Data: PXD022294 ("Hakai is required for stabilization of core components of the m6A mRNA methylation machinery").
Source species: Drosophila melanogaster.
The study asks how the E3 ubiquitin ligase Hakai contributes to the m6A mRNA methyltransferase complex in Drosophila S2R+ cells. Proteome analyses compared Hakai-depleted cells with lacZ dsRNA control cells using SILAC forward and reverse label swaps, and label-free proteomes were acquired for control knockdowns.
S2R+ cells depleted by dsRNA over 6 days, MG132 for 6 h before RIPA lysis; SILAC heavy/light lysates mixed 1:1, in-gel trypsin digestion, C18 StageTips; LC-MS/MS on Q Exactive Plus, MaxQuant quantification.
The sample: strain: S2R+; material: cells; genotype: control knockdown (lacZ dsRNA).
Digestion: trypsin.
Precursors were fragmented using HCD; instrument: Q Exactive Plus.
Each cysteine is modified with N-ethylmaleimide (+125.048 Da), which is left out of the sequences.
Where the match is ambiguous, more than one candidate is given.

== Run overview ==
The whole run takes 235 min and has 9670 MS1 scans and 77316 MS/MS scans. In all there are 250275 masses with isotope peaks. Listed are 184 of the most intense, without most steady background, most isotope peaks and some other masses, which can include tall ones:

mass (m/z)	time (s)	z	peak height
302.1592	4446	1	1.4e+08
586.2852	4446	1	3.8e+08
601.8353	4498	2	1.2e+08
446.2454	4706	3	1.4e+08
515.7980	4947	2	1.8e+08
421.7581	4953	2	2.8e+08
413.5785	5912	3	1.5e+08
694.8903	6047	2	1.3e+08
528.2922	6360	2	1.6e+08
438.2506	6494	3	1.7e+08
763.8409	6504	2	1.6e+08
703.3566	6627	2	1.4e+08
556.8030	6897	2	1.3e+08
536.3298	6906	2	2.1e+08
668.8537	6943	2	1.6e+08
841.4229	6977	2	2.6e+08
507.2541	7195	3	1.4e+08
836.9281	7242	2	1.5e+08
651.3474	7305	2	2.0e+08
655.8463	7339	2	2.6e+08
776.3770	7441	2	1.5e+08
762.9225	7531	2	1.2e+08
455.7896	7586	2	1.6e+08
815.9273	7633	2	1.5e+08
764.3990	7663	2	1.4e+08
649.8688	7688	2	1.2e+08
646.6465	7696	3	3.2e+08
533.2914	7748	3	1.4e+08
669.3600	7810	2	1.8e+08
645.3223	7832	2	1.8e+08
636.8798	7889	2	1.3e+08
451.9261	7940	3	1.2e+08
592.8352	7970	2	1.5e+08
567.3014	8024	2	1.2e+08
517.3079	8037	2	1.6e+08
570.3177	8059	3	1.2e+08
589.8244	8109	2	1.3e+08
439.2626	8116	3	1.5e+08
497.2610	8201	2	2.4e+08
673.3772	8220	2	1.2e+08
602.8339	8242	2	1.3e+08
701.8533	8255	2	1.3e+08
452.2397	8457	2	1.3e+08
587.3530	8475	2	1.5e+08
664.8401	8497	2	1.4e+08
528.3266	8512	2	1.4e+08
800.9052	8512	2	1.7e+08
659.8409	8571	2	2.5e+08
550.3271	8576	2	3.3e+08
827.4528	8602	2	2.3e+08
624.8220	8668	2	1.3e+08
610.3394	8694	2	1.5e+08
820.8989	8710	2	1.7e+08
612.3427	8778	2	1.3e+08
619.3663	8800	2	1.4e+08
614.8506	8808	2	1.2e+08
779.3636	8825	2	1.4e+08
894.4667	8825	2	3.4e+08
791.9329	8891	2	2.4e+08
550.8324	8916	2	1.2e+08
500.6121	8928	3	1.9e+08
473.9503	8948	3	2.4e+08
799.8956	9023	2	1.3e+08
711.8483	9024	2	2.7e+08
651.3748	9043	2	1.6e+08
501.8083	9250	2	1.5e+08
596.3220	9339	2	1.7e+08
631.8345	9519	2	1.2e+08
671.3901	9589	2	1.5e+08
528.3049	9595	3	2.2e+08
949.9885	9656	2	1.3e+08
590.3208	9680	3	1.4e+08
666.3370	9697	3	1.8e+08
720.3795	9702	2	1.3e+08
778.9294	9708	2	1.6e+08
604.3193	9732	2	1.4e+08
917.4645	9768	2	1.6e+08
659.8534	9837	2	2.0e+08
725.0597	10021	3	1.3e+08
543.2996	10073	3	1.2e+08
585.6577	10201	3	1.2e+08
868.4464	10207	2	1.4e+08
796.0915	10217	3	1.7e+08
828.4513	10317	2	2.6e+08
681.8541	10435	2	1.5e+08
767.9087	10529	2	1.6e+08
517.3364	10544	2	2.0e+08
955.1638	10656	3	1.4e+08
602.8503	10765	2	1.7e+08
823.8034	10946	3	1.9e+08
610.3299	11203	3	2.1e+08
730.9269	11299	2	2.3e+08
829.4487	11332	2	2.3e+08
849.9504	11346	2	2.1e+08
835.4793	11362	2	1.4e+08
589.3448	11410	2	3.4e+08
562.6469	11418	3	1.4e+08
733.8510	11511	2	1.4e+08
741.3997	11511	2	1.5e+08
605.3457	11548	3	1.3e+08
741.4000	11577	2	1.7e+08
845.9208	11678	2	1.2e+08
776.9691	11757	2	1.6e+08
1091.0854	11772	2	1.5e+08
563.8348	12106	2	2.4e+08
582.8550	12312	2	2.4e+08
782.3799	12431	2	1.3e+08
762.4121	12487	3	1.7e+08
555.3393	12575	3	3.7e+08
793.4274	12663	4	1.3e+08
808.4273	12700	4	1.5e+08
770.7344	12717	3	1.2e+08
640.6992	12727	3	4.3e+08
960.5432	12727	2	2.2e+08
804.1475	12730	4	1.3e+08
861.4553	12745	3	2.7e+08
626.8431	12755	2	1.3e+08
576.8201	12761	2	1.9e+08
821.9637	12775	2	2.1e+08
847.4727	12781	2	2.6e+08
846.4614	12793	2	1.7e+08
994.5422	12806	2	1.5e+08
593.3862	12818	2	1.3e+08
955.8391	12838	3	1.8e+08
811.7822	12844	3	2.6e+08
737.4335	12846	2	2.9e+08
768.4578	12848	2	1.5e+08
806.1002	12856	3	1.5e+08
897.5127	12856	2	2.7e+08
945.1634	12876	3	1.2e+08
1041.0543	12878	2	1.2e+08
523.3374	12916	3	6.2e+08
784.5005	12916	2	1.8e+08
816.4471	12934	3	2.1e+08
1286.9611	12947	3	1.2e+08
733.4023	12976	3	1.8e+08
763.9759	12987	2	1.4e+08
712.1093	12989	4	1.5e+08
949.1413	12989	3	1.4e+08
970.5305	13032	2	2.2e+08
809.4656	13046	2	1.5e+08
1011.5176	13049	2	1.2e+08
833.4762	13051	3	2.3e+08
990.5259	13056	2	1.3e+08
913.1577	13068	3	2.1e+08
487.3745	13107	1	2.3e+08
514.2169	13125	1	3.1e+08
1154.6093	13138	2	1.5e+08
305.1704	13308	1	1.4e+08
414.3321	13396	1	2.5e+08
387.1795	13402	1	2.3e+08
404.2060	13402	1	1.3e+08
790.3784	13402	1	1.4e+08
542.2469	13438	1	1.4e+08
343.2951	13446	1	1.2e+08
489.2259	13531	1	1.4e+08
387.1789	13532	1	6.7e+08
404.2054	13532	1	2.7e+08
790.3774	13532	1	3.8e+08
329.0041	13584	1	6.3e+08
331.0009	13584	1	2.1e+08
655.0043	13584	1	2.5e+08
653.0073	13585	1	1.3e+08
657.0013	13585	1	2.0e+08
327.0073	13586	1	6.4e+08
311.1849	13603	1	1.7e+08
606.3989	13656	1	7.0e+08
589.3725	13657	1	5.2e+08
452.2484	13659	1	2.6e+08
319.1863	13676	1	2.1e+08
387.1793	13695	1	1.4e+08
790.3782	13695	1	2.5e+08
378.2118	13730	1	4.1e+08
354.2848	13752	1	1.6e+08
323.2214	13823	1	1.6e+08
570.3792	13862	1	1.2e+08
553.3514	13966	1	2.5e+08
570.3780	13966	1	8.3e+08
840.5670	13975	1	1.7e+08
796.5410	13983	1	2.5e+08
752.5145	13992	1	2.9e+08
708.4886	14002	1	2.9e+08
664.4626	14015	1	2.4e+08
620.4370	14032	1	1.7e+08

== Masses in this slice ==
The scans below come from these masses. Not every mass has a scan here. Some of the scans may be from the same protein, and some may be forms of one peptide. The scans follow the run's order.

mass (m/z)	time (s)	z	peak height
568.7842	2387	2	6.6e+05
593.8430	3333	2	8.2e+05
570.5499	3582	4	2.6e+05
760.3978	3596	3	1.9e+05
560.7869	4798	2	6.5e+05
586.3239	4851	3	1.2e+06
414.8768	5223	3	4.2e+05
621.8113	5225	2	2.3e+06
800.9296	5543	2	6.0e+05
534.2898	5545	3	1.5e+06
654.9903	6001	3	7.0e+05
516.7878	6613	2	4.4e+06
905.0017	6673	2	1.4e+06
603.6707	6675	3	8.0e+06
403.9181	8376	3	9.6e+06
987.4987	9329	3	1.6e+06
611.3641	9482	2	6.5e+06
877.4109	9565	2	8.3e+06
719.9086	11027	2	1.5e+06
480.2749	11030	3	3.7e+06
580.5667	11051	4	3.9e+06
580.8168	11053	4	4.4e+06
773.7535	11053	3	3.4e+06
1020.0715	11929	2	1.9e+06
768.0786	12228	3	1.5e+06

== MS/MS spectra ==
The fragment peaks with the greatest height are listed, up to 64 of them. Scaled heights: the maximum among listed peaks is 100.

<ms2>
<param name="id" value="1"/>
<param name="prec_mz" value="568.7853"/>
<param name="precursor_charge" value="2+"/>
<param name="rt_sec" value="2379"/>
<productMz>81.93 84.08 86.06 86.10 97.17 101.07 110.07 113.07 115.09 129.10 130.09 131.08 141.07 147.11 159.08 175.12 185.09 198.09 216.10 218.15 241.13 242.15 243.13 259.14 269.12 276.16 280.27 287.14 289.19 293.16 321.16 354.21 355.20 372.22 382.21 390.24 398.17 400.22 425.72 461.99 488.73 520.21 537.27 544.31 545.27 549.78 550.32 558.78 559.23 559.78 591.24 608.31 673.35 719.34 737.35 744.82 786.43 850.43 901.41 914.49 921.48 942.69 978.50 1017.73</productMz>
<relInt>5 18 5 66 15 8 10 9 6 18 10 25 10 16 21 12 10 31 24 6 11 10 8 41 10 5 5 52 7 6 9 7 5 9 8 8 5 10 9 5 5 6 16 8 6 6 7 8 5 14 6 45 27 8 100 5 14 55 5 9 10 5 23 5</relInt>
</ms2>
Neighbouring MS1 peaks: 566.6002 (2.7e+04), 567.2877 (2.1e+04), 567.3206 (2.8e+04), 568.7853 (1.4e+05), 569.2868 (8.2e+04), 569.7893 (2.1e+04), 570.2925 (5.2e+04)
Matches: {"GTGAIEAM[+15.9949]TAAK": "secure"}
Source protein: Epidermal growth factor receptor pathway substrate clone 15, isoform A (Eps-15, Q9W111)
Peak labels: {"737.35": "y7", "86.10": "imm(L/I)", "850.43": "y8", "287.14": "b4", "608.31": "y6", "259.14": "a4", "198.09": "b3-H2O", "673.35": "y7-CH4SO", "131.08": "a2", "216.10": "b3", "978.50": "y10", "159.08": "b2", "129.10": "y1-H2O", "84.08": "imm(K-NH3)", "147.11": "y1", "537.27": "y5", "559.78": "precursor-H2O++", "786.43": "y8-CH4SO", "400.22": "b5", "130.09": "y1-NH3", "242.15": "int GAI", "269.12": "b4-H2O", "921.48": "y9", "141.07": "b2-H2O", "372.22": "y4-H2O", "914.49": "y10-CH4SO", "425.72": "y8++", "382.21": "b5-H2O", "390.24": "y4", "544.31": "y6-CH4SO", "719.34": "y7-H2O", "243.13": "int IE", "289.19": "y3", "218.15": "y2", "901.41": "b10-H2O"}

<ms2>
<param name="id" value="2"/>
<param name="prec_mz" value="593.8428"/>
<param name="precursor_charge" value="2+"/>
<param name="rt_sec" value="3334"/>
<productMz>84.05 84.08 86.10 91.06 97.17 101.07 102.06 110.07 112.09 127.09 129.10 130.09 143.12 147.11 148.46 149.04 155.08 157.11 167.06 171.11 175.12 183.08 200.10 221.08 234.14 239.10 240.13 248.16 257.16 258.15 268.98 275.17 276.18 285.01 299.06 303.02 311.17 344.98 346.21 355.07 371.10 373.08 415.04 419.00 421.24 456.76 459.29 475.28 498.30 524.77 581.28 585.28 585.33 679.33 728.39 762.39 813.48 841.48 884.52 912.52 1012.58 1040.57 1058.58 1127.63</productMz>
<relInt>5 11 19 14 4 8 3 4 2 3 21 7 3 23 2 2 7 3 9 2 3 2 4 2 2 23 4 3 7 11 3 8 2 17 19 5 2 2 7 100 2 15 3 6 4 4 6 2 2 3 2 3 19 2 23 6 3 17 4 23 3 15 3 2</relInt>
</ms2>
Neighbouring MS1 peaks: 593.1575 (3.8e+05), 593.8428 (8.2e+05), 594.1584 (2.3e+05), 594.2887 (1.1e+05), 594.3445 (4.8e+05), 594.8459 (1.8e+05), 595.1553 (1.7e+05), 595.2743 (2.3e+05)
Matches: {"RVLETEIAQK": "secure"}
Source protein: Epidermal growth factor receptor pathway substrate clone 15, isoform A (Eps-15, Q9W111)
Peak labels: {"728.39": "b6", "147.11": "y1", "912.52": "b8", "129.10": "y1-H2O", "86.10": "imm(L/I)", "585.33": "precursor-NH3++", "841.48": "b7", "1040.57": "b9", "258.15": "y2-NH3", "84.08": "imm(K-NH3)", "101.07": "imm(Q)", "275.17": "y2", "130.09": "y1-NH3", "257.16": "y2-H2O", "346.21": "y3", "459.29": "y4", "84.05": "imm(E-H2O)", "456.76": "b8++", "884.52": "a8", "421.24": "b7++", "813.48": "a7", "1012.58": "a9", "102.06": "imm(E)", "498.30": "b4", "112.09": "imm(R-NH3)"}

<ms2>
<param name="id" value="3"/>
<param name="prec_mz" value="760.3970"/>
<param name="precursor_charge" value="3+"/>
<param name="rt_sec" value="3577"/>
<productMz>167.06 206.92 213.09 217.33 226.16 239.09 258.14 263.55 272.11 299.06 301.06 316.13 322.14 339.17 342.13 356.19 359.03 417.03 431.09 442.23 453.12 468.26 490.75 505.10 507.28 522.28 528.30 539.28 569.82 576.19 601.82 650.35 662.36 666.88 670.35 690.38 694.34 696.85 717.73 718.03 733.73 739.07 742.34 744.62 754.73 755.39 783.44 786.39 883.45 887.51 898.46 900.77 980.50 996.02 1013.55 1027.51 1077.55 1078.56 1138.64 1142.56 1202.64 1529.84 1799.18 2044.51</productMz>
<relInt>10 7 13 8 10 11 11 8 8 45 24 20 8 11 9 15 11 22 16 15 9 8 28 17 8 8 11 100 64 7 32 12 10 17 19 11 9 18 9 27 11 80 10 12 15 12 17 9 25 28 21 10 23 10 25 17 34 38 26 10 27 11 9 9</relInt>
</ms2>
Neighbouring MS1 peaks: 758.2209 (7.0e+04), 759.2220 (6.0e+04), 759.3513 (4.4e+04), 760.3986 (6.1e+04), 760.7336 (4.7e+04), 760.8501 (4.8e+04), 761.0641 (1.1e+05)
Matches: {"KPGGAGPPPKPAM[+15.9949]PPPPAGAAM[+15.9949]PR": "probable"}
Source protein: Epidermal growth factor receptor pathway substrate clone 15, isoform A (Eps-15, Q9W111)
Peak labels: {"539.28": "y11++", "739.07": "precursor-CH4SO+++", "1078.56": "y11 M+1", "1077.55": "y11", "601.82": "b13++", "490.75": "y10++", "887.51": "b10", "1202.64": "b13", "1138.64": "b13-CH4SO", "1013.55": "y11-CH4SO", "883.45": "y9", "980.50": "y10", "316.13": "int PAM[+15.9949]", "696.85": "y14++", "1027.51": "y22++", "442.23": "y9++", "754.73": "precursor-NH3+++", "650.35": "b14++", "528.30": "b12++", "662.36": "b8", "226.16": "b2", "786.39": "y8", "507.28": "y11-CH4SO++", "468.26": "b6"}

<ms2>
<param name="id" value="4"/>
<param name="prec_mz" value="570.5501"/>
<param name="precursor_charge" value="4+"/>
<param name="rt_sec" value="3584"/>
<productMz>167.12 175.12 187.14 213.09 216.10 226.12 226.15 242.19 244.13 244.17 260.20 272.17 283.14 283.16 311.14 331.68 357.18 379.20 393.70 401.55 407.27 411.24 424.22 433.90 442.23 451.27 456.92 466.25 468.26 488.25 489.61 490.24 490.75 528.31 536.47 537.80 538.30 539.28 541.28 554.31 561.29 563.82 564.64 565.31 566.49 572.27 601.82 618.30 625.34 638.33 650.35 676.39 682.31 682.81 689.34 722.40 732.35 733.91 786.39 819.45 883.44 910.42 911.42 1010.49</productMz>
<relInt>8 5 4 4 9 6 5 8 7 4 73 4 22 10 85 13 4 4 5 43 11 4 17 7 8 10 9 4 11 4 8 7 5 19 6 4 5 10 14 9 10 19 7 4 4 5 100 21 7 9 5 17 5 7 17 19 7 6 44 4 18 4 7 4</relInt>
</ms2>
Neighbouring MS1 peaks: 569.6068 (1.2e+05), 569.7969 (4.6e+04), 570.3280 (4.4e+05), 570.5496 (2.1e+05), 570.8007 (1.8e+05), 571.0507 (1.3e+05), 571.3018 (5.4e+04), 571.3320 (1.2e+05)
The same neutral mass as scan 3, in a different charge state and at about the same time. Recurring here: that scan's b12++, b13++, b14++, y8, y9, y9++, y10++ and y11++.
Matches: {"KPGGAGPPPKPAM[+15.9949]PPPPAGAAM[+15.9949]PR": "secure"}
Source protein: Epidermal growth factor receptor pathway substrate clone 15, isoform A (Eps-15, Q9W111)
Peak labels: {"601.82": "b13++", "786.39": "y8", "401.55": "b13+++", "618.30": "y6", "722.40": "y8-CH4SO", "528.31": "b12++", "883.44": "y9", "689.34": "y7", "541.28": "int PKPAM[+15.9949]", "331.68": "b8++", "468.26": "b6", "539.28": "y11++", "283.16": "b7++", "561.29": "y5", "638.33": "int PPKPAM[+15.9949]", "554.31": "y6-CH4SO", "442.23": "y9++", "490.24": "y4", "433.90": "b14+++", "625.34": "y7-CH4SO", "226.12": "b6-NH3++", "650.35": "b14++", "175.12": "y1", "490.75": "y10++", "393.70": "y8++", "226.15": "b2", "411.24": "b5", "819.45": "y9-CH4SO", "466.25": "b15+++", "565.31": "b7", "272.17": "y2"}

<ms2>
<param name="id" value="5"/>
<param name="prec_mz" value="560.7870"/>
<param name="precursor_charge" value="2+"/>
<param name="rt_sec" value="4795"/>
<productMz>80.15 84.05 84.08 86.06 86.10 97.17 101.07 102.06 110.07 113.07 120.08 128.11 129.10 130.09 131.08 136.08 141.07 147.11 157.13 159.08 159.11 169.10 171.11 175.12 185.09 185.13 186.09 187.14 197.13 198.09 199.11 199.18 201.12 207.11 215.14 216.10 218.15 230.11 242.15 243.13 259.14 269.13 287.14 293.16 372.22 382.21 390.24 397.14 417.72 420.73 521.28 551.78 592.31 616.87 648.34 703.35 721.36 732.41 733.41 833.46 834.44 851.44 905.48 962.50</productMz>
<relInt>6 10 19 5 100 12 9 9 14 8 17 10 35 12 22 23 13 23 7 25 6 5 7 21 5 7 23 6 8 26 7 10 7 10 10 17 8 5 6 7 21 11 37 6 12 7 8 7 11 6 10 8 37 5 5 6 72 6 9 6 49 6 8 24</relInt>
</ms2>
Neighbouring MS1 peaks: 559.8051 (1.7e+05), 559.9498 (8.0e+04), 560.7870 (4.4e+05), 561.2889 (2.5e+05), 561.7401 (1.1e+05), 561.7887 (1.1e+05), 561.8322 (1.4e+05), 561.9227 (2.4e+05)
Relative to scan 1, the neutral mass is about 16.00 Da lighter. Shared peaks include that scan's b2, b3, b4, y1, y2 and y4. Shifted by that mass, divided by the ion's charge: scan 1's y5 to 521.28, y6 to 592.31, y7 to 721.36, y8 to 834.44, y8++ to 417.72.
Matches: {"GTGAIEAMTAAK": "secure"}
Source protein: Epidermal growth factor receptor pathway substrate clone 15, isoform A (Eps-15, Q9W111)
Peak labels: {"86.10": "imm(L/I)", "721.36": "y7", "834.44": "y8", "592.31": "y6", "287.14": "b4", "129.10": "y1-H2O", "198.09": "b3-H2O", "159.08": "b2", "962.50": "y10", "147.11": "y1", "131.08": "a2", "259.14": "a4", "84.08": "imm(K-NH3)", "216.10": "b3", "141.07": "b2-H2O", "130.09": "y1-NH3", "372.22": "y4-H2O", "269.13": "b4-H2O", "417.72": "y8++", "215.14": "int IE-CO", "84.05": "imm(E-H2O)", "521.28": "y5", "102.06": "imm(E)", "390.24": "y4", "905.48": "y9", "551.78": "precursor-H2O++", "218.15": "y2", "243.13": "int IE", "185.13": "int AI", "201.12": "y2-NH3", "382.21": "b5-H2O", "157.13": "int AI-CO", "242.15": "int GAI", "703.35": "y7-H2O", "230.11": "int TGA"}

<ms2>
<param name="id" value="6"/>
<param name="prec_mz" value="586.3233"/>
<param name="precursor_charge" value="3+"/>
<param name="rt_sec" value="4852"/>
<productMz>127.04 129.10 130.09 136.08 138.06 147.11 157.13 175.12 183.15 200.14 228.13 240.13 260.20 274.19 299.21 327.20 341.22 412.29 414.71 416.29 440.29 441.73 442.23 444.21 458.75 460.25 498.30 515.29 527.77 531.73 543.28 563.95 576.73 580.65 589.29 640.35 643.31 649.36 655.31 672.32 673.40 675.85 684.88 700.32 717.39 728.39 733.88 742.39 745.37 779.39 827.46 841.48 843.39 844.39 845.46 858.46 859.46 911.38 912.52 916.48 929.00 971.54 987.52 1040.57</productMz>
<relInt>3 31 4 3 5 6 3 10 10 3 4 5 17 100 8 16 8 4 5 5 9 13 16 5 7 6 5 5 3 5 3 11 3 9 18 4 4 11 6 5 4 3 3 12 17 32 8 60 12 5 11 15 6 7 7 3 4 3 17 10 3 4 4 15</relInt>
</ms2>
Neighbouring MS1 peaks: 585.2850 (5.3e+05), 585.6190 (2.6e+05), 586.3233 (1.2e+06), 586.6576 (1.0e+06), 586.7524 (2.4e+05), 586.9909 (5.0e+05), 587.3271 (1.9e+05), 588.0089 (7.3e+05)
Relative to scan 2, this peptide measures about 570.28 Da heavier. The peaks in common include scan 2's b4, b6, b7, b8 and b9. Moved by the same mass: that scan's y1 to 717.39 (y6 here), y3 to 916.48 (y8 here).
Matches: {"RVLETEIAQKEADVR": "secure"}
Source protein: Epidermal growth factor receptor pathway substrate clone 15, isoform A (Eps-15, Q9W111)
Peak labels: {"274.19": "y2", "742.39": "b13++", "728.39": "b6", "589.29": "y5", "717.39": "y6", "912.52": "b8", "841.48": "b7", "1040.57": "b9", "649.36": "b11++", "916.48": "y8", "175.12": "y1", "580.65": "precursor-NH3+++", "733.88": "b13-NH3++", "458.75": "y8++", "460.25": "y4", "515.29": "y9++", "414.71": "y7-NH3++", "498.30": "b4", "444.21": "int KEAD", "640.35": "b11-H2O++", "684.88": "b12++"}

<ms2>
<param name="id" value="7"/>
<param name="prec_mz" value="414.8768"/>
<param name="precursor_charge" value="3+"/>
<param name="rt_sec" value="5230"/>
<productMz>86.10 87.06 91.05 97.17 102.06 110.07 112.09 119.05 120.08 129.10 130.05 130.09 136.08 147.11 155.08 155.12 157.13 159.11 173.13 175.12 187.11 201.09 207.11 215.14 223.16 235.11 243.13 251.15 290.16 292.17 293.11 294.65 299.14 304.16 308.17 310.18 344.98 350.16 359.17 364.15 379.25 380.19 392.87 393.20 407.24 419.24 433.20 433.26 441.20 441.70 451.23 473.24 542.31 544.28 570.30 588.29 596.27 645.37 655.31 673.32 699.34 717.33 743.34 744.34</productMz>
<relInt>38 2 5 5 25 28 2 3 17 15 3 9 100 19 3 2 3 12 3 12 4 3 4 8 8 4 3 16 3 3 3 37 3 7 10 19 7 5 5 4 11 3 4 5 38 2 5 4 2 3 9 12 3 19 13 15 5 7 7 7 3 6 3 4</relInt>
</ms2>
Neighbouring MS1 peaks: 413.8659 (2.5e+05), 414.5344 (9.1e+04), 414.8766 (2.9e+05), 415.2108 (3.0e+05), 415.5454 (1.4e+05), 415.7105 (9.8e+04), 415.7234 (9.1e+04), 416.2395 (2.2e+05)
Matches: {"HIGVYEAYYK": "secure"}
Source protein: Epidermal growth factor receptor pathway substrate clone 15, isoform A (Eps-15, Q9W111)
Peak labels: {"136.08": "imm(Y)", "407.24": "b4", "86.10": "imm(L/I)", "110.07": "imm(H)", "102.06": "imm(E)", "544.28": "y4", "310.18": "y2", "147.11": "y1", "251.15": "b2", "129.10": "y1-H2O", "570.30": "b5", "473.24": "y3", "379.25": "a4", "308.17": "b3", "130.09": "y1-NH3", "223.16": "a2", "673.32": "y5", "655.31": "y5-H2O", "207.11": "int AY-CO", "235.11": "int AY", "364.15": "int YEA", "290.16": "b3-H2O", "699.34": "b6", "201.09": "int EA", "542.31": "a5", "292.17": "y2-H2O", "293.11": "int YE"}

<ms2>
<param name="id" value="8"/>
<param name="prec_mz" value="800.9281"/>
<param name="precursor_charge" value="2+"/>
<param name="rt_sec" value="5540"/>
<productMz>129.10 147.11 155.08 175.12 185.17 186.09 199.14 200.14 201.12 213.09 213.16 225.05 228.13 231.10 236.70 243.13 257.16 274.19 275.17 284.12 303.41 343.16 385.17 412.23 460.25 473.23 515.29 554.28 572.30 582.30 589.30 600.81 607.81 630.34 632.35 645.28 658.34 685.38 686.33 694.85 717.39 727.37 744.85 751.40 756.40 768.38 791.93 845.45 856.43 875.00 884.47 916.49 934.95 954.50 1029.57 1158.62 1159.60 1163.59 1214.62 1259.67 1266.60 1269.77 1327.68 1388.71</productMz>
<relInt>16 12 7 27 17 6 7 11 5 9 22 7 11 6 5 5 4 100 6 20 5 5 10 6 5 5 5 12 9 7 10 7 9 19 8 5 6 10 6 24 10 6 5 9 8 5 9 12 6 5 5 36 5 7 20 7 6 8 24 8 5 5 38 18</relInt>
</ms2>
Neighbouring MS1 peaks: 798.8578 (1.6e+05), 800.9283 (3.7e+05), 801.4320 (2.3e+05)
Relative to scan 6, the neutral mass is about 156.11 Da lighter. Recurring here: scan 6's y1, y2, y4, y5, y6, y8 and y9++. Shifted by that mass: scan 6's b6 to 572.30 (b5 here), b7 to 685.38 (b6 here), b9 to 884.47 (b8 here).
Matches: {"VLETEIAQKEADVR": "secure"}
Source protein: Epidermal growth factor receptor pathway substrate clone 15, isoform A (Eps-15, Q9W111)
Peak labels: {"274.19": "y2", "1327.68": "b12", "916.49": "y8", "175.12": "y1", "694.85": "y12++", "213.16": "b2", "1029.57": "y9", "630.34": "y11++", "1388.71": "y12", "185.17": "a2", "554.28": "b5-H2O", "845.45": "y7", "717.39": "y6", "589.30": "y5", "685.38": "b6", "572.30": "b5", "751.40": "y13++", "213.09": "int ET-H2O", "791.93": "precursor-H2O++", "1259.67": "y11", "1158.62": "y10", "231.10": "int ET", "473.23": "int LETE", "884.47": "b8", "515.29": "y9++", "460.25": "y4", "243.13": "int LE", "257.16": "y2-NH3"}

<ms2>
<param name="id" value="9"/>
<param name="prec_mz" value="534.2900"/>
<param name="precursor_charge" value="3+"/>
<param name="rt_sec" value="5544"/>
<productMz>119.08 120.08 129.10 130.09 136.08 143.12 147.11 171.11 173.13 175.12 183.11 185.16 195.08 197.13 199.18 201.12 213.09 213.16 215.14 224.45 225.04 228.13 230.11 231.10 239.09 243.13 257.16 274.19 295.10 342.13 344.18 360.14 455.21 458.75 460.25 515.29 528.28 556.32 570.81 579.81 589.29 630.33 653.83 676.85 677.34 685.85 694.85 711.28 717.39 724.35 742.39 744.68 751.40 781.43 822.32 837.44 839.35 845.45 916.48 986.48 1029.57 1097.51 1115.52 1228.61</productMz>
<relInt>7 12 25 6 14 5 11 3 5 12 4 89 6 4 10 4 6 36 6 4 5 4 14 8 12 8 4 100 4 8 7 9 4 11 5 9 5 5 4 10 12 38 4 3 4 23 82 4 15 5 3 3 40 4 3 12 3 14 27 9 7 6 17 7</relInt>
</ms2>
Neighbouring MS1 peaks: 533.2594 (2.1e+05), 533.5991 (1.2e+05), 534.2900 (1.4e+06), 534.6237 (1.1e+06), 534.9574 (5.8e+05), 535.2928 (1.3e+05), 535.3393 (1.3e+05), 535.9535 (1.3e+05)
Same neutral mass as scan 8, at another charge and at about the same time. Recurring here: scan 8's y6, y7, y8, y9, y9++, y11++, y12++ and y13++.
Matches: {"VLETEIAQKEADVR": "secure"}
Source protein: Epidermal growth factor receptor pathway substrate clone 15, isoform A (Eps-15, Q9W111)
Peak labels: {"274.19": "y2", "185.16": "a2", "694.85": "y12++", "751.40": "y13++", "630.33": "y11++", "213.16": "b2", "916.48": "y8", "685.85": "y12-H2O++", "717.39": "y6", "845.45": "y7", "175.12": "y1", "589.29": "y5", "458.75": "y8++", "579.81": "y10++", "515.29": "y9++", "360.14": "int ETE", "342.13": "int ETE-H2O", "243.13": "int LE", "231.10": "int ET", "344.18": "int LET", "1029.57": "y9", "213.09": "int ET-H2O", "215.14": "int LE-CO", "460.25": "y4", "257.16": "y2-NH3", "570.81": "y10-H2O++", "742.39": "y13-H2O++"}

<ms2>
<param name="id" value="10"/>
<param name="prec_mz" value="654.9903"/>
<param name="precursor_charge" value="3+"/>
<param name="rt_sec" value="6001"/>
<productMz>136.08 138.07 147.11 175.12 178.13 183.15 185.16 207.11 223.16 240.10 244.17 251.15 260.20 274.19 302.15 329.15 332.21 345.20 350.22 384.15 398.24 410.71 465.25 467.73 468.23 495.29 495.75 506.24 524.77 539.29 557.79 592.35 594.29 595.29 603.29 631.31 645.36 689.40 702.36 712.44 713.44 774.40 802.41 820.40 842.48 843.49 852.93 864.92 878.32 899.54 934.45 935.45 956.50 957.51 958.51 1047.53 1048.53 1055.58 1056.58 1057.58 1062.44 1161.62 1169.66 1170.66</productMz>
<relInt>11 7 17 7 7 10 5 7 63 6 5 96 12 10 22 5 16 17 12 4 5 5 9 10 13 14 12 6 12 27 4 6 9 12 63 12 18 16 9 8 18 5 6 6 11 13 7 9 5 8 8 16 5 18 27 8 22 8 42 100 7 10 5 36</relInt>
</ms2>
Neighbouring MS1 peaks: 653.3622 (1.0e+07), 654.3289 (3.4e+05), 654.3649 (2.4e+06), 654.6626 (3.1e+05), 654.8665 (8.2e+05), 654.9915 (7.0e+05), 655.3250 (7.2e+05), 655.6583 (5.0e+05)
Matches: {"GVDPPHVLNANM[+15.9949]VPPSM[+15.9949]R": "probable"}
Source protein: Epidermal growth factor receptor pathway substrate clone 15, isoform A (Eps-15, Q9W111)
Peak labels: {"603.29": "b6", "539.29": "y5-CH4SO", "302.15": "b6++", "631.31": "b12++", "465.25": "b9++", "702.36": "b7", "175.12": "y1", "506.24": "y4", "557.79": "b11++"}

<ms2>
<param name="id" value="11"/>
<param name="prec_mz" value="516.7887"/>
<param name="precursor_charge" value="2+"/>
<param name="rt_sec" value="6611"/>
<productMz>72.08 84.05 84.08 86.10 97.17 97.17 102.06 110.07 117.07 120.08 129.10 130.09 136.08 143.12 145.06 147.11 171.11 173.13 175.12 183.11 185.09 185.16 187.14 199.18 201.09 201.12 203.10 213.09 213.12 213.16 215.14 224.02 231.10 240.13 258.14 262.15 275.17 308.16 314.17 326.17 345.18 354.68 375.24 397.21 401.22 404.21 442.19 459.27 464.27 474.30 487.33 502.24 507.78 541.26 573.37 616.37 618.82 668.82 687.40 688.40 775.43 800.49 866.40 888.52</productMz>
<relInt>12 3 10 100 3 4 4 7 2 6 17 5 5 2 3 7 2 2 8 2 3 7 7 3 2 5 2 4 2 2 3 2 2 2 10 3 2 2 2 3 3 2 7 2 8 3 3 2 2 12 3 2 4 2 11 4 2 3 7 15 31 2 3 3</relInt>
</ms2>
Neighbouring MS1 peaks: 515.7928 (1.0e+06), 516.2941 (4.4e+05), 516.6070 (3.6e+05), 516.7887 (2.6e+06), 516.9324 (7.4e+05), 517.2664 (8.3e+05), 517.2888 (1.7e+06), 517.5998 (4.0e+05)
Matches: {"SGLSDVVLSR": "secure"}
Source protein: Epidermal growth factor receptor pathway substrate clone 15, isoform A (Eps-15, Q9W111)
Peak labels: {"86.10": "imm(L/I)", "775.43": "y7", "688.40": "y6", "474.30": "y4", "72.08": "imm(V)", "573.37": "y5", "258.14": "b3", "175.12": "y1", "375.24": "y3", "185.16": "int VL-CO", "201.12": "int LS", "507.78": "precursor-H2O++", "262.15": "y2", "442.19": "b5-H2O", "145.06": "b2", "345.18": "b4", "888.52": "y8", "240.13": "b3-H2O", "117.07": "a2", "143.12": "int GL-CO", "171.11": "int GL", "314.17": "int DVV", "173.13": "int LS-CO", "183.11": "int LS-H2O", "464.27": "y9-H2O++", "541.26": "b6-H2O", "213.16": "int VL"}
Further peaks fit a co-eluting peptide: ETIAELVQK [z=2] - y1 147.11, b2 231.10, y2 275.17, y4 487.33, y5 616.37, y6 687.40, y7 800.49

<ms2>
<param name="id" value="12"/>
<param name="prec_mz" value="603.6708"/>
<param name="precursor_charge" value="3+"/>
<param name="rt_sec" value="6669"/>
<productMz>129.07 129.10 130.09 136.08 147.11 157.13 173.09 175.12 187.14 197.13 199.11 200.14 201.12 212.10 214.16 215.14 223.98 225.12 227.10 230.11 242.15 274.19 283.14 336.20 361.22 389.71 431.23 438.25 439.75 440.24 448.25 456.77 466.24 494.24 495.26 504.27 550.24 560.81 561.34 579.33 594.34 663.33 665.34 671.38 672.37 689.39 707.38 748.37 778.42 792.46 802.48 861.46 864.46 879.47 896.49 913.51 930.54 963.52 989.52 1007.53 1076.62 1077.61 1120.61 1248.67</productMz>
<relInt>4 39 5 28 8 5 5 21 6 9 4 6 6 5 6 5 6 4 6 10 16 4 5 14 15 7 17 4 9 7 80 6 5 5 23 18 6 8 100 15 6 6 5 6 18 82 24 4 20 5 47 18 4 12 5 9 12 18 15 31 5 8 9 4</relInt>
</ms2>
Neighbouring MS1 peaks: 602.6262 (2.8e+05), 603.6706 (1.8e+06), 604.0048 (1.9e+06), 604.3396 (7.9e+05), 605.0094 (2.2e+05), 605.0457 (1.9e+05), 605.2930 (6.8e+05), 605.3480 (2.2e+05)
Matches: {"LTNHLQATQLQISSVR": "secure"}
Source protein: Epidermal growth factor receptor pathway substrate clone 15, isoform A (Eps-15, Q9W111)
Peak labels: {"561.34": "y5", "689.39": "y6", "448.25": "y4", "802.48": "y7", "1007.53": "b9", "707.38": "b6", "495.26": "b9-H2O++", "175.12": "y1", "778.42": "b7", "504.27": "b9++", "861.46": "b8-H2O", "672.37": "y6-NH3", "242.15": "int LQ", "989.52": "b9-H2O", "579.33": "b5", "361.22": "y3", "336.20": "y6-H2O++", "879.47": "b8", "930.54": "y8", "230.11": "int TQ", "197.13": "b2-H2O", "913.51": "y8-NH3", "1120.61": "b10", "560.81": "b10++", "440.24": "b8++", "389.71": "b7++", "671.38": "y6-H2O", "214.16": "int LQ-CO", "456.77": "y8-H2O++", "201.12": "int IS", "187.14": "a2", "215.14": "b2", "466.24": "b4", "173.09": "int AT", "212.10": "int TQ-H2O", "438.25": "a4", "1248.67": "b11", "274.19": "y2"}

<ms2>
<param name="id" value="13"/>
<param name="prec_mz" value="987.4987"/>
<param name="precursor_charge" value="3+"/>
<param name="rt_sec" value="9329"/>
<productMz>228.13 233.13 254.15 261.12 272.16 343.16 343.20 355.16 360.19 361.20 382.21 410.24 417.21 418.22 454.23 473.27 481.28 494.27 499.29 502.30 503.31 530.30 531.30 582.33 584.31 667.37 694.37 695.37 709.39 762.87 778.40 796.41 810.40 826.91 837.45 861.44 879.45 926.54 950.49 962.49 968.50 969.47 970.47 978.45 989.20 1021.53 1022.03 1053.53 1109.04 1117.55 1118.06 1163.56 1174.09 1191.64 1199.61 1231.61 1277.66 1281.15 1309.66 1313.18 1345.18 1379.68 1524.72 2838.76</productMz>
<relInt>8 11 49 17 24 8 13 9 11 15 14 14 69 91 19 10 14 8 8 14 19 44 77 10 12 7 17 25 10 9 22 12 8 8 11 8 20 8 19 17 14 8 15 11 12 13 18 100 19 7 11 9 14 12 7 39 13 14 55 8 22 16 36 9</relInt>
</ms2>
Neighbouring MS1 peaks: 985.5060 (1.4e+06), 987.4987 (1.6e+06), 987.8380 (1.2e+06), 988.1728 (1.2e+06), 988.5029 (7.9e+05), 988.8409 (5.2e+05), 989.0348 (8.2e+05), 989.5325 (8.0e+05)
Matches: {"ATVAGVDLQPQEVKPTYSNPELEM[+15.9949]ISK": "probable"}
Source protein: Epidermal growth factor receptor pathway substrate clone 15, isoform A (Eps-15, Q9W111)
Peak labels: {"1053.53": "y18++", "1309.66": "y23++", "254.15": "b3-H2O", "1231.61": "y21++", "1524.72": "y13", "272.16": "b3", "1345.18": "y24++", "1109.04": "y19-NH3++", "454.23": "int DLQP", "1022.03": "y18-CH4SO++ M+1", "962.49": "y8", "481.28": "b6-H2O", "382.21": "b5-H2O", "1281.15": "y22++", "1174.09": "y20++", "1277.66": "y23-CH4SO++", "1021.53": "y18-CH4SO++", "343.20": "b4", "837.45": "b9-H2O", "1118.06": "y19++ M+1", "709.39": "b8-H2O", "582.33": "int PQEVK", "762.87": "y13++", "1163.56": "y10", "355.16": "int PQE", "826.91": "y14++", "343.16": "int AGVD", "494.27": "y4", "1313.18": "y24-CH4SO++", "499.29": "b6", "228.13": "int VAG", "1117.55": "y19++", "1199.61": "y21-CH4SO++"}

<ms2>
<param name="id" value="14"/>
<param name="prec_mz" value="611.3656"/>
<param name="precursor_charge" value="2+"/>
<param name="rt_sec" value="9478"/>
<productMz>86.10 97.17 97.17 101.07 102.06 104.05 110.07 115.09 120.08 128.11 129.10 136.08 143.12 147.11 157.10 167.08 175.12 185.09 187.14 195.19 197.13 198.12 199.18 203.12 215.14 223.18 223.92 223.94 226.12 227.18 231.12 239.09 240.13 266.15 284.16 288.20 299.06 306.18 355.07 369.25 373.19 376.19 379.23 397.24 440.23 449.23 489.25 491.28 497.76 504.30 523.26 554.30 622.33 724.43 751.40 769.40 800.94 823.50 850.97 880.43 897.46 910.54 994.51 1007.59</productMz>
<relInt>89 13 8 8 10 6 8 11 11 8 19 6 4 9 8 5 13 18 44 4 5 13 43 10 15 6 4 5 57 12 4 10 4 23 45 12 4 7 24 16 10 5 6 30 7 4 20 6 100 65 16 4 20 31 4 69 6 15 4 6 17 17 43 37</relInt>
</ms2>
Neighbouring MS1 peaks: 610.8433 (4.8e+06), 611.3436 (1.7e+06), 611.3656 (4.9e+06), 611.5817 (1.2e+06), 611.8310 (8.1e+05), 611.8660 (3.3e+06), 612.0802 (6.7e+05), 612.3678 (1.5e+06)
Matches: {"TIPSVLPPELR": "secure"}
Source protein: Epidermal growth factor receptor pathway substrate clone 15, isoform A (Eps-15, Q9W111)
Peak labels: {"86.10": "imm(L/I)", "504.30": "y9++", "284.16": "int PSV", "187.14": "a2", "1007.59": "y9", "724.43": "y6", "397.24": "int IPSV", "266.15": "int PSV-H2O", "910.54": "y8", "215.14": "b2", "823.50": "y7", "175.12": "y1", "288.20": "y2", "102.06": "imm(E)", "306.18": "y5++", "197.13": "b2-H2O"}
Further peaks fit a co-eluting peptide: ILPQFVFNSR [z=2] - b2 227.18, y3 376.19, y4 523.26, y5 622.33, y6 769.40, y7 897.46, y8 994.51

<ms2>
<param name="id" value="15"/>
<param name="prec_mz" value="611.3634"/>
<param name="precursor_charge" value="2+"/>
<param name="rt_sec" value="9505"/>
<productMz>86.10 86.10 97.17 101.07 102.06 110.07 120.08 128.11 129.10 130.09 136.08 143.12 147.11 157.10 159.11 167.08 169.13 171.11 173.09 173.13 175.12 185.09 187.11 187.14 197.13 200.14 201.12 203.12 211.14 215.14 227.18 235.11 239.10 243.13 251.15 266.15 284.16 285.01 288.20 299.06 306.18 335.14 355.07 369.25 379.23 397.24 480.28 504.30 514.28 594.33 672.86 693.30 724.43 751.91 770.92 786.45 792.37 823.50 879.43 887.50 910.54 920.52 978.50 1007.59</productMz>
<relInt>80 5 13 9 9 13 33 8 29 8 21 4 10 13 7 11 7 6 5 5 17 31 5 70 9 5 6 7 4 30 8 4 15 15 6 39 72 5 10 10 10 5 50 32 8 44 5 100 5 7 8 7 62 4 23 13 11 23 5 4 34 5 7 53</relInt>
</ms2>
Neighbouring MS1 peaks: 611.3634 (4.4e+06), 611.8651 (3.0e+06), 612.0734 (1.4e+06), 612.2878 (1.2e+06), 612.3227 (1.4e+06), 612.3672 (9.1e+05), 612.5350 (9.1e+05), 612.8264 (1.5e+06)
The same precursor as scan 14 and at about the same time. Shared peaks include that scan's y1, y2, y5++, y6, y7, y8, y9 and y9++.
Matches: {"TIPSVLPPELR": "secure"}
Source protein: Epidermal growth factor receptor pathway substrate clone 15, isoform A (Eps-15, Q9W111)
Peak labels: {"504.30": "y9++", "86.10": "imm(L/I)", "284.16": "int PSV", "187.14": "a2", "724.43": "y6", "1007.59": "y9", "397.24": "int IPSV", "266.15": "int PSV-H2O", "910.54": "y8", "185.09": "int PS", "215.14": "b2", "823.50": "y7", "175.12": "y1", "243.13": "int EL", "157.10": "int PS-CO", "167.08": "int PS-H2O", "306.18": "y5++", "288.20": "y2", "197.13": "b2-H2O", "102.06": "imm(E)", "159.11": "int SV-CO", "594.33": "y5-NH3", "187.11": "int SV", "480.28": "b5-H2O", "211.14": "int IP"}

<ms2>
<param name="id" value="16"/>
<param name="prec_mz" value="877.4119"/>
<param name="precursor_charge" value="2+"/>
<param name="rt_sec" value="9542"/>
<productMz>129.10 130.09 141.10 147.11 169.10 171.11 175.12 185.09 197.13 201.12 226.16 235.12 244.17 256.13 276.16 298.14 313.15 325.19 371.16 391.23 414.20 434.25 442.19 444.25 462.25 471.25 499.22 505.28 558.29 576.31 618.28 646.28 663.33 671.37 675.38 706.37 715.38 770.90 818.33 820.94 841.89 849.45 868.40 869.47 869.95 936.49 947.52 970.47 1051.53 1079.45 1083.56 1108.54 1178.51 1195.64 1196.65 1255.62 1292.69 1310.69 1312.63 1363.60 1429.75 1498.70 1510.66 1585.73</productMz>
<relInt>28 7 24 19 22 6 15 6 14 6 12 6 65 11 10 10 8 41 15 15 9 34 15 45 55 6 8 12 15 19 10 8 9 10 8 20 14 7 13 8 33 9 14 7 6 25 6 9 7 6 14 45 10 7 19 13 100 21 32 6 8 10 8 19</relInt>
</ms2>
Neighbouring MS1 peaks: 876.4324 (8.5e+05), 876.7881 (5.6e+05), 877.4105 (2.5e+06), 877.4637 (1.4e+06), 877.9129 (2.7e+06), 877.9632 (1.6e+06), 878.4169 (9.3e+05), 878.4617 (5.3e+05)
Matches: {"APSGEGFGDGGFVANFPK": "secure"}
Source protein: Epidermal growth factor receptor pathway substrate clone 15, isoform A (Eps-15, Q9W111)
Peak labels: {"244.17": "y2", "1108.54": "y11", "841.89": "y17++", "1312.63": "y13", "129.10": "y1-H2O", "936.49": "y9", "141.10": "a2", "169.10": "b2", "576.31": "y5", "1585.73": "y16", "147.11": "y1", "442.19": "b5", "371.16": "int PSGE", "391.23": "y3", "868.40": "precursor-H2O++", "818.33": "b9", "1255.62": "y12", "226.16": "y2-H2O", "505.28": "y4", "256.13": "b3", "1498.70": "y15", "1178.51": "b13", "414.20": "a5", "646.28": "b7", "675.38": "y6", "499.22": "b6", "1510.66": "b16", "313.15": "b4", "1051.53": "y10", "130.09": "y1-NH3", "1079.45": "b12", "171.11": "int VA", "185.09": "int PS", "1363.60": "b15"}

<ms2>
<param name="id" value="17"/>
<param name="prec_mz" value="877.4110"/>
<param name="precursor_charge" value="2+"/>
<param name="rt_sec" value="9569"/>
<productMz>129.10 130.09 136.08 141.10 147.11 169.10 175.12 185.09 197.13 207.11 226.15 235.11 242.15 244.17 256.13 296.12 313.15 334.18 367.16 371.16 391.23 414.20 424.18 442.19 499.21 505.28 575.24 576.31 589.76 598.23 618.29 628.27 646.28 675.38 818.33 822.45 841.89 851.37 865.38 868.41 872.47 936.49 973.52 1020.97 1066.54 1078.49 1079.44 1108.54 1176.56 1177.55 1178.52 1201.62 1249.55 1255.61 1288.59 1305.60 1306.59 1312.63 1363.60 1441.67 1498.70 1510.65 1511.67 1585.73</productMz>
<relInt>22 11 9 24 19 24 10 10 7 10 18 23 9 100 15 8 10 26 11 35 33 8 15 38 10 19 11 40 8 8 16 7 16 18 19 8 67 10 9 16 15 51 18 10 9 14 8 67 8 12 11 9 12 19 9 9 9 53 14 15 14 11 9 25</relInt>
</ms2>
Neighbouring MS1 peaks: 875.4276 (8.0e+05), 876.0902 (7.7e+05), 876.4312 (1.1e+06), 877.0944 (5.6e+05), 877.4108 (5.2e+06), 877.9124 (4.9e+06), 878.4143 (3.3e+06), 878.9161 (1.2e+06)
The same precursor as scan 16 and at about the same time. Recurring here: that scan's y6, y9, y11, y12, y13, y15, y16 and y17++.
Matches: {"APSGEGFGDGGFVANFPK": "secure"}
Source protein: Epidermal growth factor receptor pathway substrate clone 15, isoform A (Eps-15, Q9W111)
Peak labels: {"244.17": "y2", "1108.54": "y11", "841.89": "y17++", "1312.63": "y13", "936.49": "y9", "576.31": "y5", "442.19": "b5", "371.16": "int PSGE", "391.23": "y3", "1585.73": "y16", "141.10": "a2", "169.10": "b2", "129.10": "y1-H2O", "147.11": "y1", "818.33": "b9", "1255.61": "y12", "505.28": "y4", "226.15": "y2-H2O", "675.38": "y6", "868.41": "precursor-H2O++", "618.29": "a7", "646.28": "b7", "424.18": "b5-H2O", "256.13": "b3", "1441.67": "y14", "1498.70": "y15", "1363.60": "b15", "1249.55": "b14", "1510.65": "b16", "130.09": "y1-NH3", "1178.52": "b13", "575.24": "int PSGEGF", "185.09": "int PS", "499.21": "b6", "313.15": "b4", "414.20": "a5", "822.45": "y7", "1079.44": "b12", "628.27": "b7-H2O"}

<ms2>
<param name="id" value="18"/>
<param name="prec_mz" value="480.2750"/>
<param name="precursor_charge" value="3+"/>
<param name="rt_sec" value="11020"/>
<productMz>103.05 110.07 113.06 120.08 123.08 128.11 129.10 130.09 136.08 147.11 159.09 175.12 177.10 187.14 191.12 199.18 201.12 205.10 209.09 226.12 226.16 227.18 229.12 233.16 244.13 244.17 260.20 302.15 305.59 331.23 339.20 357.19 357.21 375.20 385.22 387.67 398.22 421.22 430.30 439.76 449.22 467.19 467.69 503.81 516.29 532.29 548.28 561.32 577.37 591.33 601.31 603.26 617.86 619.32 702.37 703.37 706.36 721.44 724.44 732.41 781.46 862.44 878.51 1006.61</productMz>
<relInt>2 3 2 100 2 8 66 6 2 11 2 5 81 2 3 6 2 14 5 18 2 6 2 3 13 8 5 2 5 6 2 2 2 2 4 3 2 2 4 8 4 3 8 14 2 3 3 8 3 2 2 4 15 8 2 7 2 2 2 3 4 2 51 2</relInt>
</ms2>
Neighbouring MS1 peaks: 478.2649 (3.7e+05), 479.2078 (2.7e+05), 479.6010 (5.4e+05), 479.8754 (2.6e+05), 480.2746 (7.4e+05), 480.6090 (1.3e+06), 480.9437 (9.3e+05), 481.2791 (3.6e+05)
Matches: {"GFLDKPGFFVALK": "secure"}
Source protein: Epidermal growth factor receptor pathway substrate clone 15, isoform A (Eps-15, Q9W111)
Peak labels: {"120.08": "imm(F)", "177.10": "a2", "129.10": "y1-H2O", "878.51": "y8", "617.86": "y11++", "503.81": "y9++", "205.10": "b2", "244.13": "int DK", "147.11": "y1", "439.76": "y8++", "561.32": "y10++", "619.32": "int PGFFVA", "331.23": "y3", "130.09": "y1-NH3", "260.20": "y2", "430.30": "y4", "781.46": "y7", "449.22": "int PGFF", "548.28": "int PGFFV", "577.37": "y5", "724.44": "y6", "357.21": "int LDK", "302.15": "int PGF", "201.12": "int LD-CO", "226.16": "int KP", "1006.61": "y9", "229.12": "int LD", "862.44": "b8"}
Further peaks fit a co-eluting peptide: FIHIPLICAER [z=3] - y1 175.12, y3 375.20, b3 398.22, y4 603.26, b6 721.44

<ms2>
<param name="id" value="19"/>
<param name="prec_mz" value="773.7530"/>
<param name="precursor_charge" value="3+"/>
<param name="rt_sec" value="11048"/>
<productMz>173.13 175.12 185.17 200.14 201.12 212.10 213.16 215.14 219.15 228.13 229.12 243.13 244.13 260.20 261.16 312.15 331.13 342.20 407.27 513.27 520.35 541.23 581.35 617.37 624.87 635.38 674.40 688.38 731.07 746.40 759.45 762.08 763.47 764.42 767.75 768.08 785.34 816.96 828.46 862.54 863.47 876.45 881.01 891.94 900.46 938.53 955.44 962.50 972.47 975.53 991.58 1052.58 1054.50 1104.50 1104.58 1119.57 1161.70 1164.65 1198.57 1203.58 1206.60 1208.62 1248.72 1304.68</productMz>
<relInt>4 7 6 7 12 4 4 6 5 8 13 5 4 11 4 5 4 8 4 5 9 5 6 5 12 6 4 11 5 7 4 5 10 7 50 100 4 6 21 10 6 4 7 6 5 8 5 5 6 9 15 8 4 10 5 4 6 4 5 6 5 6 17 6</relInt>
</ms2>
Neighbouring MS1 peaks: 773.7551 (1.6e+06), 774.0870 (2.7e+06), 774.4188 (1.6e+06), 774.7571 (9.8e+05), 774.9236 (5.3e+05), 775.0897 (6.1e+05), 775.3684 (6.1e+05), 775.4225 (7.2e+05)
Matches: {"QSDLDKDGLVSGLEVKDIFIK": "secure"}
Source protein: Epidermal growth factor receptor pathway substrate clone 15, isoform A (Eps-15, Q9W111)
Peak labels: {"768.08": "precursor-NH3+++", "767.75": "precursor-H2O+++", "1248.72": "y11", "991.58": "y8", "229.12": "int DL", "201.12": "int DL-CO", "624.87": "y11++", "260.20": "y2", "862.54": "y7", "763.47": "y6", "520.35": "y4", "938.53": "y17++", "1052.58": "y19++", "342.20": "int LEV", "881.01": "y16++", "215.14": "int LE-CO", "891.94": "b17-NH3++", "635.38": "y5", "972.47": "b9", "581.35": "y10++", "816.96": "y15++", "1161.70": "y10", "185.17": "int LV-CO", "243.13": "int LE", "541.23": "b5-H2O", "731.07": "y20+++", "900.46": "b17++", "955.44": "b9-NH3", "617.37": "y5-H2O", "1198.57": "b12-NH3", "785.34": "b7-NH3", "407.27": "y3", "759.45": "y14++", "1054.50": "b10-NH3", "261.16": "int IF", "213.16": "int LV", "674.40": "y12++", "244.13": "int DK", "331.13": "b3"}

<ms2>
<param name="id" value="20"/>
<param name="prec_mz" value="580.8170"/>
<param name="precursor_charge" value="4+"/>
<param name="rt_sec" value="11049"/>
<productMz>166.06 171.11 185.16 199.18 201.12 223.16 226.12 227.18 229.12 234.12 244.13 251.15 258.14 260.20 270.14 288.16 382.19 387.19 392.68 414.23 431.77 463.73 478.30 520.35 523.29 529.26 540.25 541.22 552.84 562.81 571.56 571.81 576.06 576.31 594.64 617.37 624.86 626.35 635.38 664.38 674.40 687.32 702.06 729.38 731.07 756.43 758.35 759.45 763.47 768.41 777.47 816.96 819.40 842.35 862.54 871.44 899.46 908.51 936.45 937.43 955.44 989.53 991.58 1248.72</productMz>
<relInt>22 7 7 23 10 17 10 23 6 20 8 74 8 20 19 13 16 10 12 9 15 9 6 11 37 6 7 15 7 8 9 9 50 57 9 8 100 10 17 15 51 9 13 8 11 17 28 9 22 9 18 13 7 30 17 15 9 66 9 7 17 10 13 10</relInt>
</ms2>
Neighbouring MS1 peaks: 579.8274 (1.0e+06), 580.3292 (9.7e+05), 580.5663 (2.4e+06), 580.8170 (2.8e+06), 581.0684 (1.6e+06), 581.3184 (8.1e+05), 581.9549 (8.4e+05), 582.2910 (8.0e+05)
Matches: {"QSDLDKDGLVSGLEVKDIFIK selected as M+1": "secure"}
Source protein: Epidermal growth factor receptor pathway substrate clone 15, isoform A (Eps-15, Q9W111)
Peak labels: {"624.86": "y11++", "576.31": "precursor-NH3++++", "674.40": "y12++", "576.06": "precursor-H2O++++", "842.35": "b8-NH3", "763.47": "y6", "260.20": "y2", "635.38": "y5", "955.44": "b9-NH3", "862.54": "y7", "431.77": "y7++", "541.22": "b5-H2O", "991.58": "y8", "702.06": "y19+++", "816.96": "y15++", "392.68": "b7-H2O++", "731.07": "y20+++", "520.35": "y4", "1248.72": "y11", "387.19": "int SGLE", "201.12": "int DL-CO", "759.45": "y14++", "414.23": "int KDGL", "258.14": "int SGL", "617.37": "y5-H2O", "244.13": "int DK", "552.84": "y9++", "171.11": "int GL", "229.12": "int DL"}

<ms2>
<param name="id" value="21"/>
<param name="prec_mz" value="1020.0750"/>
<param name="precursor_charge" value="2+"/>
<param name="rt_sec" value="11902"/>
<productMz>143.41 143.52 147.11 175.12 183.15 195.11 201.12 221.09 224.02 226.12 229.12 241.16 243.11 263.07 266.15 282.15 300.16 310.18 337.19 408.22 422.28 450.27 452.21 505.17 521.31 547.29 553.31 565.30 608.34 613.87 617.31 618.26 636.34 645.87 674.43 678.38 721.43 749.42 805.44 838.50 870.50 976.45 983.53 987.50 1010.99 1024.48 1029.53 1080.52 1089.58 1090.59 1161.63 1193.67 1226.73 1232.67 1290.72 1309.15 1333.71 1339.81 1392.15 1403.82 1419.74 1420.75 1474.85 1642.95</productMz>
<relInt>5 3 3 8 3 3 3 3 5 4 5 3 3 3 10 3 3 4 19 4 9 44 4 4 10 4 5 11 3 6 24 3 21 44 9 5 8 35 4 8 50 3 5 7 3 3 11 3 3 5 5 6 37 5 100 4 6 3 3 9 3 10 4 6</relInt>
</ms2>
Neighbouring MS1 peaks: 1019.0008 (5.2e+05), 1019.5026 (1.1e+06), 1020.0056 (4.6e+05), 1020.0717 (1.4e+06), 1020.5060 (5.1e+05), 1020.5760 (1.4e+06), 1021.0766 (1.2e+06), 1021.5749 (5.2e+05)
Matches: {"DIAPPAAIPPLPVAVPPM[+15.9949]TR": "secure"}
Source protein: Epidermal growth factor receptor pathway substrate clone 15, isoform A (Eps-15, Q9W111)
Peak labels: {"1290.72": "y12", "870.50": "y17++", "450.27": "int PPAAI", "645.87": "y12++", "1226.73": "y12-CH4SO", "749.42": "b8", "617.31": "y5", "636.34": "b7", "337.19": "int APPA", "565.30": "b6", "266.15": "int APP", "1403.82": "y13", "838.50": "y17-CH4SO++", "721.43": "a8", "175.12": "y1", "613.87": "y12-CH4SO++", "1642.95": "y16", "1193.67": "y11", "983.53": "y9", "229.12": "b2", "553.31": "y5-CH4SO", "547.29": "b6-H2O", "1474.85": "y14", "300.16": "b3", "195.11": "int PP", "1339.81": "y13-CH4SO", "201.12": "a2", "282.15": "b3-H2O", "608.34": "a7"}

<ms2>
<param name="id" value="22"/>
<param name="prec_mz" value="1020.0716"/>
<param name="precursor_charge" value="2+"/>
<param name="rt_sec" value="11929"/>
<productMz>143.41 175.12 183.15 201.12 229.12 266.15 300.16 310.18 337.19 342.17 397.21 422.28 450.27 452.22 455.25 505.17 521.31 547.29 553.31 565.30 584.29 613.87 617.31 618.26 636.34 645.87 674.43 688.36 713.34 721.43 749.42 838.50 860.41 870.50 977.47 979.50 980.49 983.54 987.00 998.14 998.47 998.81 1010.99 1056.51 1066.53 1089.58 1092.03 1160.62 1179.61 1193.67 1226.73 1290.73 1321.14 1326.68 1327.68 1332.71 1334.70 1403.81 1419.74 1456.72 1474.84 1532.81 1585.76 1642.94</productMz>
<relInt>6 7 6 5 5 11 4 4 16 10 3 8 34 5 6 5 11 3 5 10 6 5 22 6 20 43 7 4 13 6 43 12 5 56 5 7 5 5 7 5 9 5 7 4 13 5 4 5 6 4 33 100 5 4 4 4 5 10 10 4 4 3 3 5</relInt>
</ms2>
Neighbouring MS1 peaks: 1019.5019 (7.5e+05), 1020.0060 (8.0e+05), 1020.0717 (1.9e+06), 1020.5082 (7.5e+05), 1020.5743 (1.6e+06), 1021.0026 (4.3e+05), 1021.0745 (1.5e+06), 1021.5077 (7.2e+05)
Same precursor as scan 21 and at about the same time. Shared peaks include scan 21's y9, y11, y12, y12++, y13, y14, y16 and y17++.
Matches: {"DIAPPAAIPPLPVAVPPM[+15.9949]TR": "secure"}
Source protein: Epidermal growth factor receptor pathway substrate clone 15, isoform A (Eps-15, Q9W111)
Peak labels: {"1290.73": "y12", "870.50": "y17++", "645.87": "y12++", "749.42": "b8", "450.27": "int PPAAI", "1226.73": "y12-CH4SO", "617.31": "y5", "636.34": "b7", "337.19": "int APPA", "838.50": "y17-CH4SO++", "266.15": "int APP", "1403.81": "y13", "565.30": "b6", "175.12": "y1", "721.43": "a8", "983.54": "y9", "553.31": "y5-CH4SO", "201.12": "a2", "613.87": "y12-CH4SO++", "229.12": "b2", "1642.94": "y16", "1193.67": "y11", "1474.84": "y14", "300.16": "b3", "547.29": "b6-H2O", "397.21": "b4"}

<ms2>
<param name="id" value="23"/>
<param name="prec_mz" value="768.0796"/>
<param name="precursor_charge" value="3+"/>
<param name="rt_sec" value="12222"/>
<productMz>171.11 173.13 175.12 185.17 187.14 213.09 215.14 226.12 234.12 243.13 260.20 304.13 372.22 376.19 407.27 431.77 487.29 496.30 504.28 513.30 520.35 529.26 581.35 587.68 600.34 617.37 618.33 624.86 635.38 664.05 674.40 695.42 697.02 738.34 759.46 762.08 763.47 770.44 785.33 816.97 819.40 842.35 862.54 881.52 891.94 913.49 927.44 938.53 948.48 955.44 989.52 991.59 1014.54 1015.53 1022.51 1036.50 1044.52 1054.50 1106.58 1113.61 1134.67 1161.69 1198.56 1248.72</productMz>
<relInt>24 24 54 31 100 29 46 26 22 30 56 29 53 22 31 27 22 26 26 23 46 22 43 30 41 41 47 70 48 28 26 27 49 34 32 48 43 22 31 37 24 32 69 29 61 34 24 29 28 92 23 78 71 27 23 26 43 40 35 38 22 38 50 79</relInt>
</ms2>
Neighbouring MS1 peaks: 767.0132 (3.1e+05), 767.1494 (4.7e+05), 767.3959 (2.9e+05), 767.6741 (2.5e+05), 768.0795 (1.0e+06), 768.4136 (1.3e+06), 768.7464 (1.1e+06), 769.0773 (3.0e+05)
Relative to scan 19, the neutral mass is about 17.02 Da lighter. The peaks in common include that scan's y10, y10++, y11, y11++, y12++, y14++, y15++ and y17++. Moved by the same mass, divided by the ion's charge: that scan's b9 to 955.44, b17++ to 891.94.
Matches: {"[-17.0265]-QSDLDKDGLVSGLEVKDIFIK": "secure"}
Source protein: Epidermal growth factor receptor pathway substrate clone 15, isoform A (Eps-15, Q9W111)
Peak labels: {"955.44": "b9", "1248.72": "y11", "991.59": "y8", "624.86": "y11++", "862.54": "y7", "891.94": "b17++", "260.20": "y2", "1198.56": "b12", "762.08": "precursor-H2O+++", "635.38": "y5", "520.35": "y4", "215.14": "int LE-CO", "581.35": "y10++", "763.47": "y6", "617.37": "y5-H2O", "1054.50": "b10", "1161.69": "y10", "816.97": "y15++", "842.35": "b8", "759.46": "y14++", "407.27": "y3", "785.33": "b7", "243.13": "int LE", "938.53": "y17++", "948.48": "b18++", "431.77": "y7++", "674.40": "y12++", "1036.50": "b10-H2O", "496.30": "y8++", "504.28": "int KDIF", "171.11": "int GL", "927.44": "a9", "376.19": "int DIF", "487.29": "y8-H2O++"}

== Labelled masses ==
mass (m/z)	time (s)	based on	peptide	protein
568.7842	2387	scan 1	GTGAIEAM[+15.9949]TAAK	Eps-15
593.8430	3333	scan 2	RVLETEIAQK	Eps-15
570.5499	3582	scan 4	KPGGAGPPPKPAM[+15.9949]PPPPAGAAM[+15.9949]PR	Eps-15
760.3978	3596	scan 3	KPGGAGPPPKPAM[+15.9949]PPPPAGAAM[+15.9949]PR	Eps-15
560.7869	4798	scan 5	GTGAIEAMTAAK	Eps-15
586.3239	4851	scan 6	RVLETEIAQKEADVR	Eps-15
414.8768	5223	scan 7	HIGVYEAYYK	Eps-15
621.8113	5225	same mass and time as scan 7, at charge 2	HIGVYEAYYK	Eps-15
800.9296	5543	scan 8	VLETEIAQKEADVR	Eps-15
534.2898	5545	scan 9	VLETEIAQKEADVR	Eps-15
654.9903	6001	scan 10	GVDPPHVLNANM[+15.9949]VPPSM[+15.9949]R	Eps-15
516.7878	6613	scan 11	SGLSDVVLSR	Eps-15
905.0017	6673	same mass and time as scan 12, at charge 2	LTNHLQATQLQISSVR	Eps-15
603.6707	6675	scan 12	LTNHLQATQLQISSVR	Eps-15
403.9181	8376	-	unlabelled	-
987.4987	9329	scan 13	ATVAGVDLQPQEVKPTYSNPELEM[+15.9949]ISK	Eps-15
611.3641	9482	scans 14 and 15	TIPSVLPPELR	Eps-15
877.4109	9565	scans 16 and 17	APSGEGFGDGGFVANFPK	Eps-15
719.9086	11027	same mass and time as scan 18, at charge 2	GFLDKPGFFVALK	Eps-15
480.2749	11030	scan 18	GFLDKPGFFVALK	Eps-15
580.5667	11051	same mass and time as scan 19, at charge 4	QSDLDKDGLVSGLEVKDIFIK	Eps-15
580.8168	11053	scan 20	QSDLDKDGLVSGLEVKDIFIK selected as M+1	Eps-15
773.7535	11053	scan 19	QSDLDKDGLVSGLEVKDIFIK	Eps-15
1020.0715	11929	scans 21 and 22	DIAPPAAIPPLPVAVPPM[+15.9949]TR	Eps-15
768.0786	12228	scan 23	[-17.0265]-QSDLDKDGLVSGLEVKDIFIK	Eps-15

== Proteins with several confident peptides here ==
- Scans 1, 2, 3, 4, 5, 6, 7, 8, 9, 10, 11, 12, 13, 14, 15, 16, 17, 18, 19, 20, 21, 22 and 23: 15 peptides of Epidermal growth factor receptor pathway substrate clone 15, isoform A (Eps-15, Q9W111). These scans cover residues 12-21, 27-38, 43-52, 63-75, 205-277, 324-344, 385-429, 439-453 and 567-582 of its 1253 residues.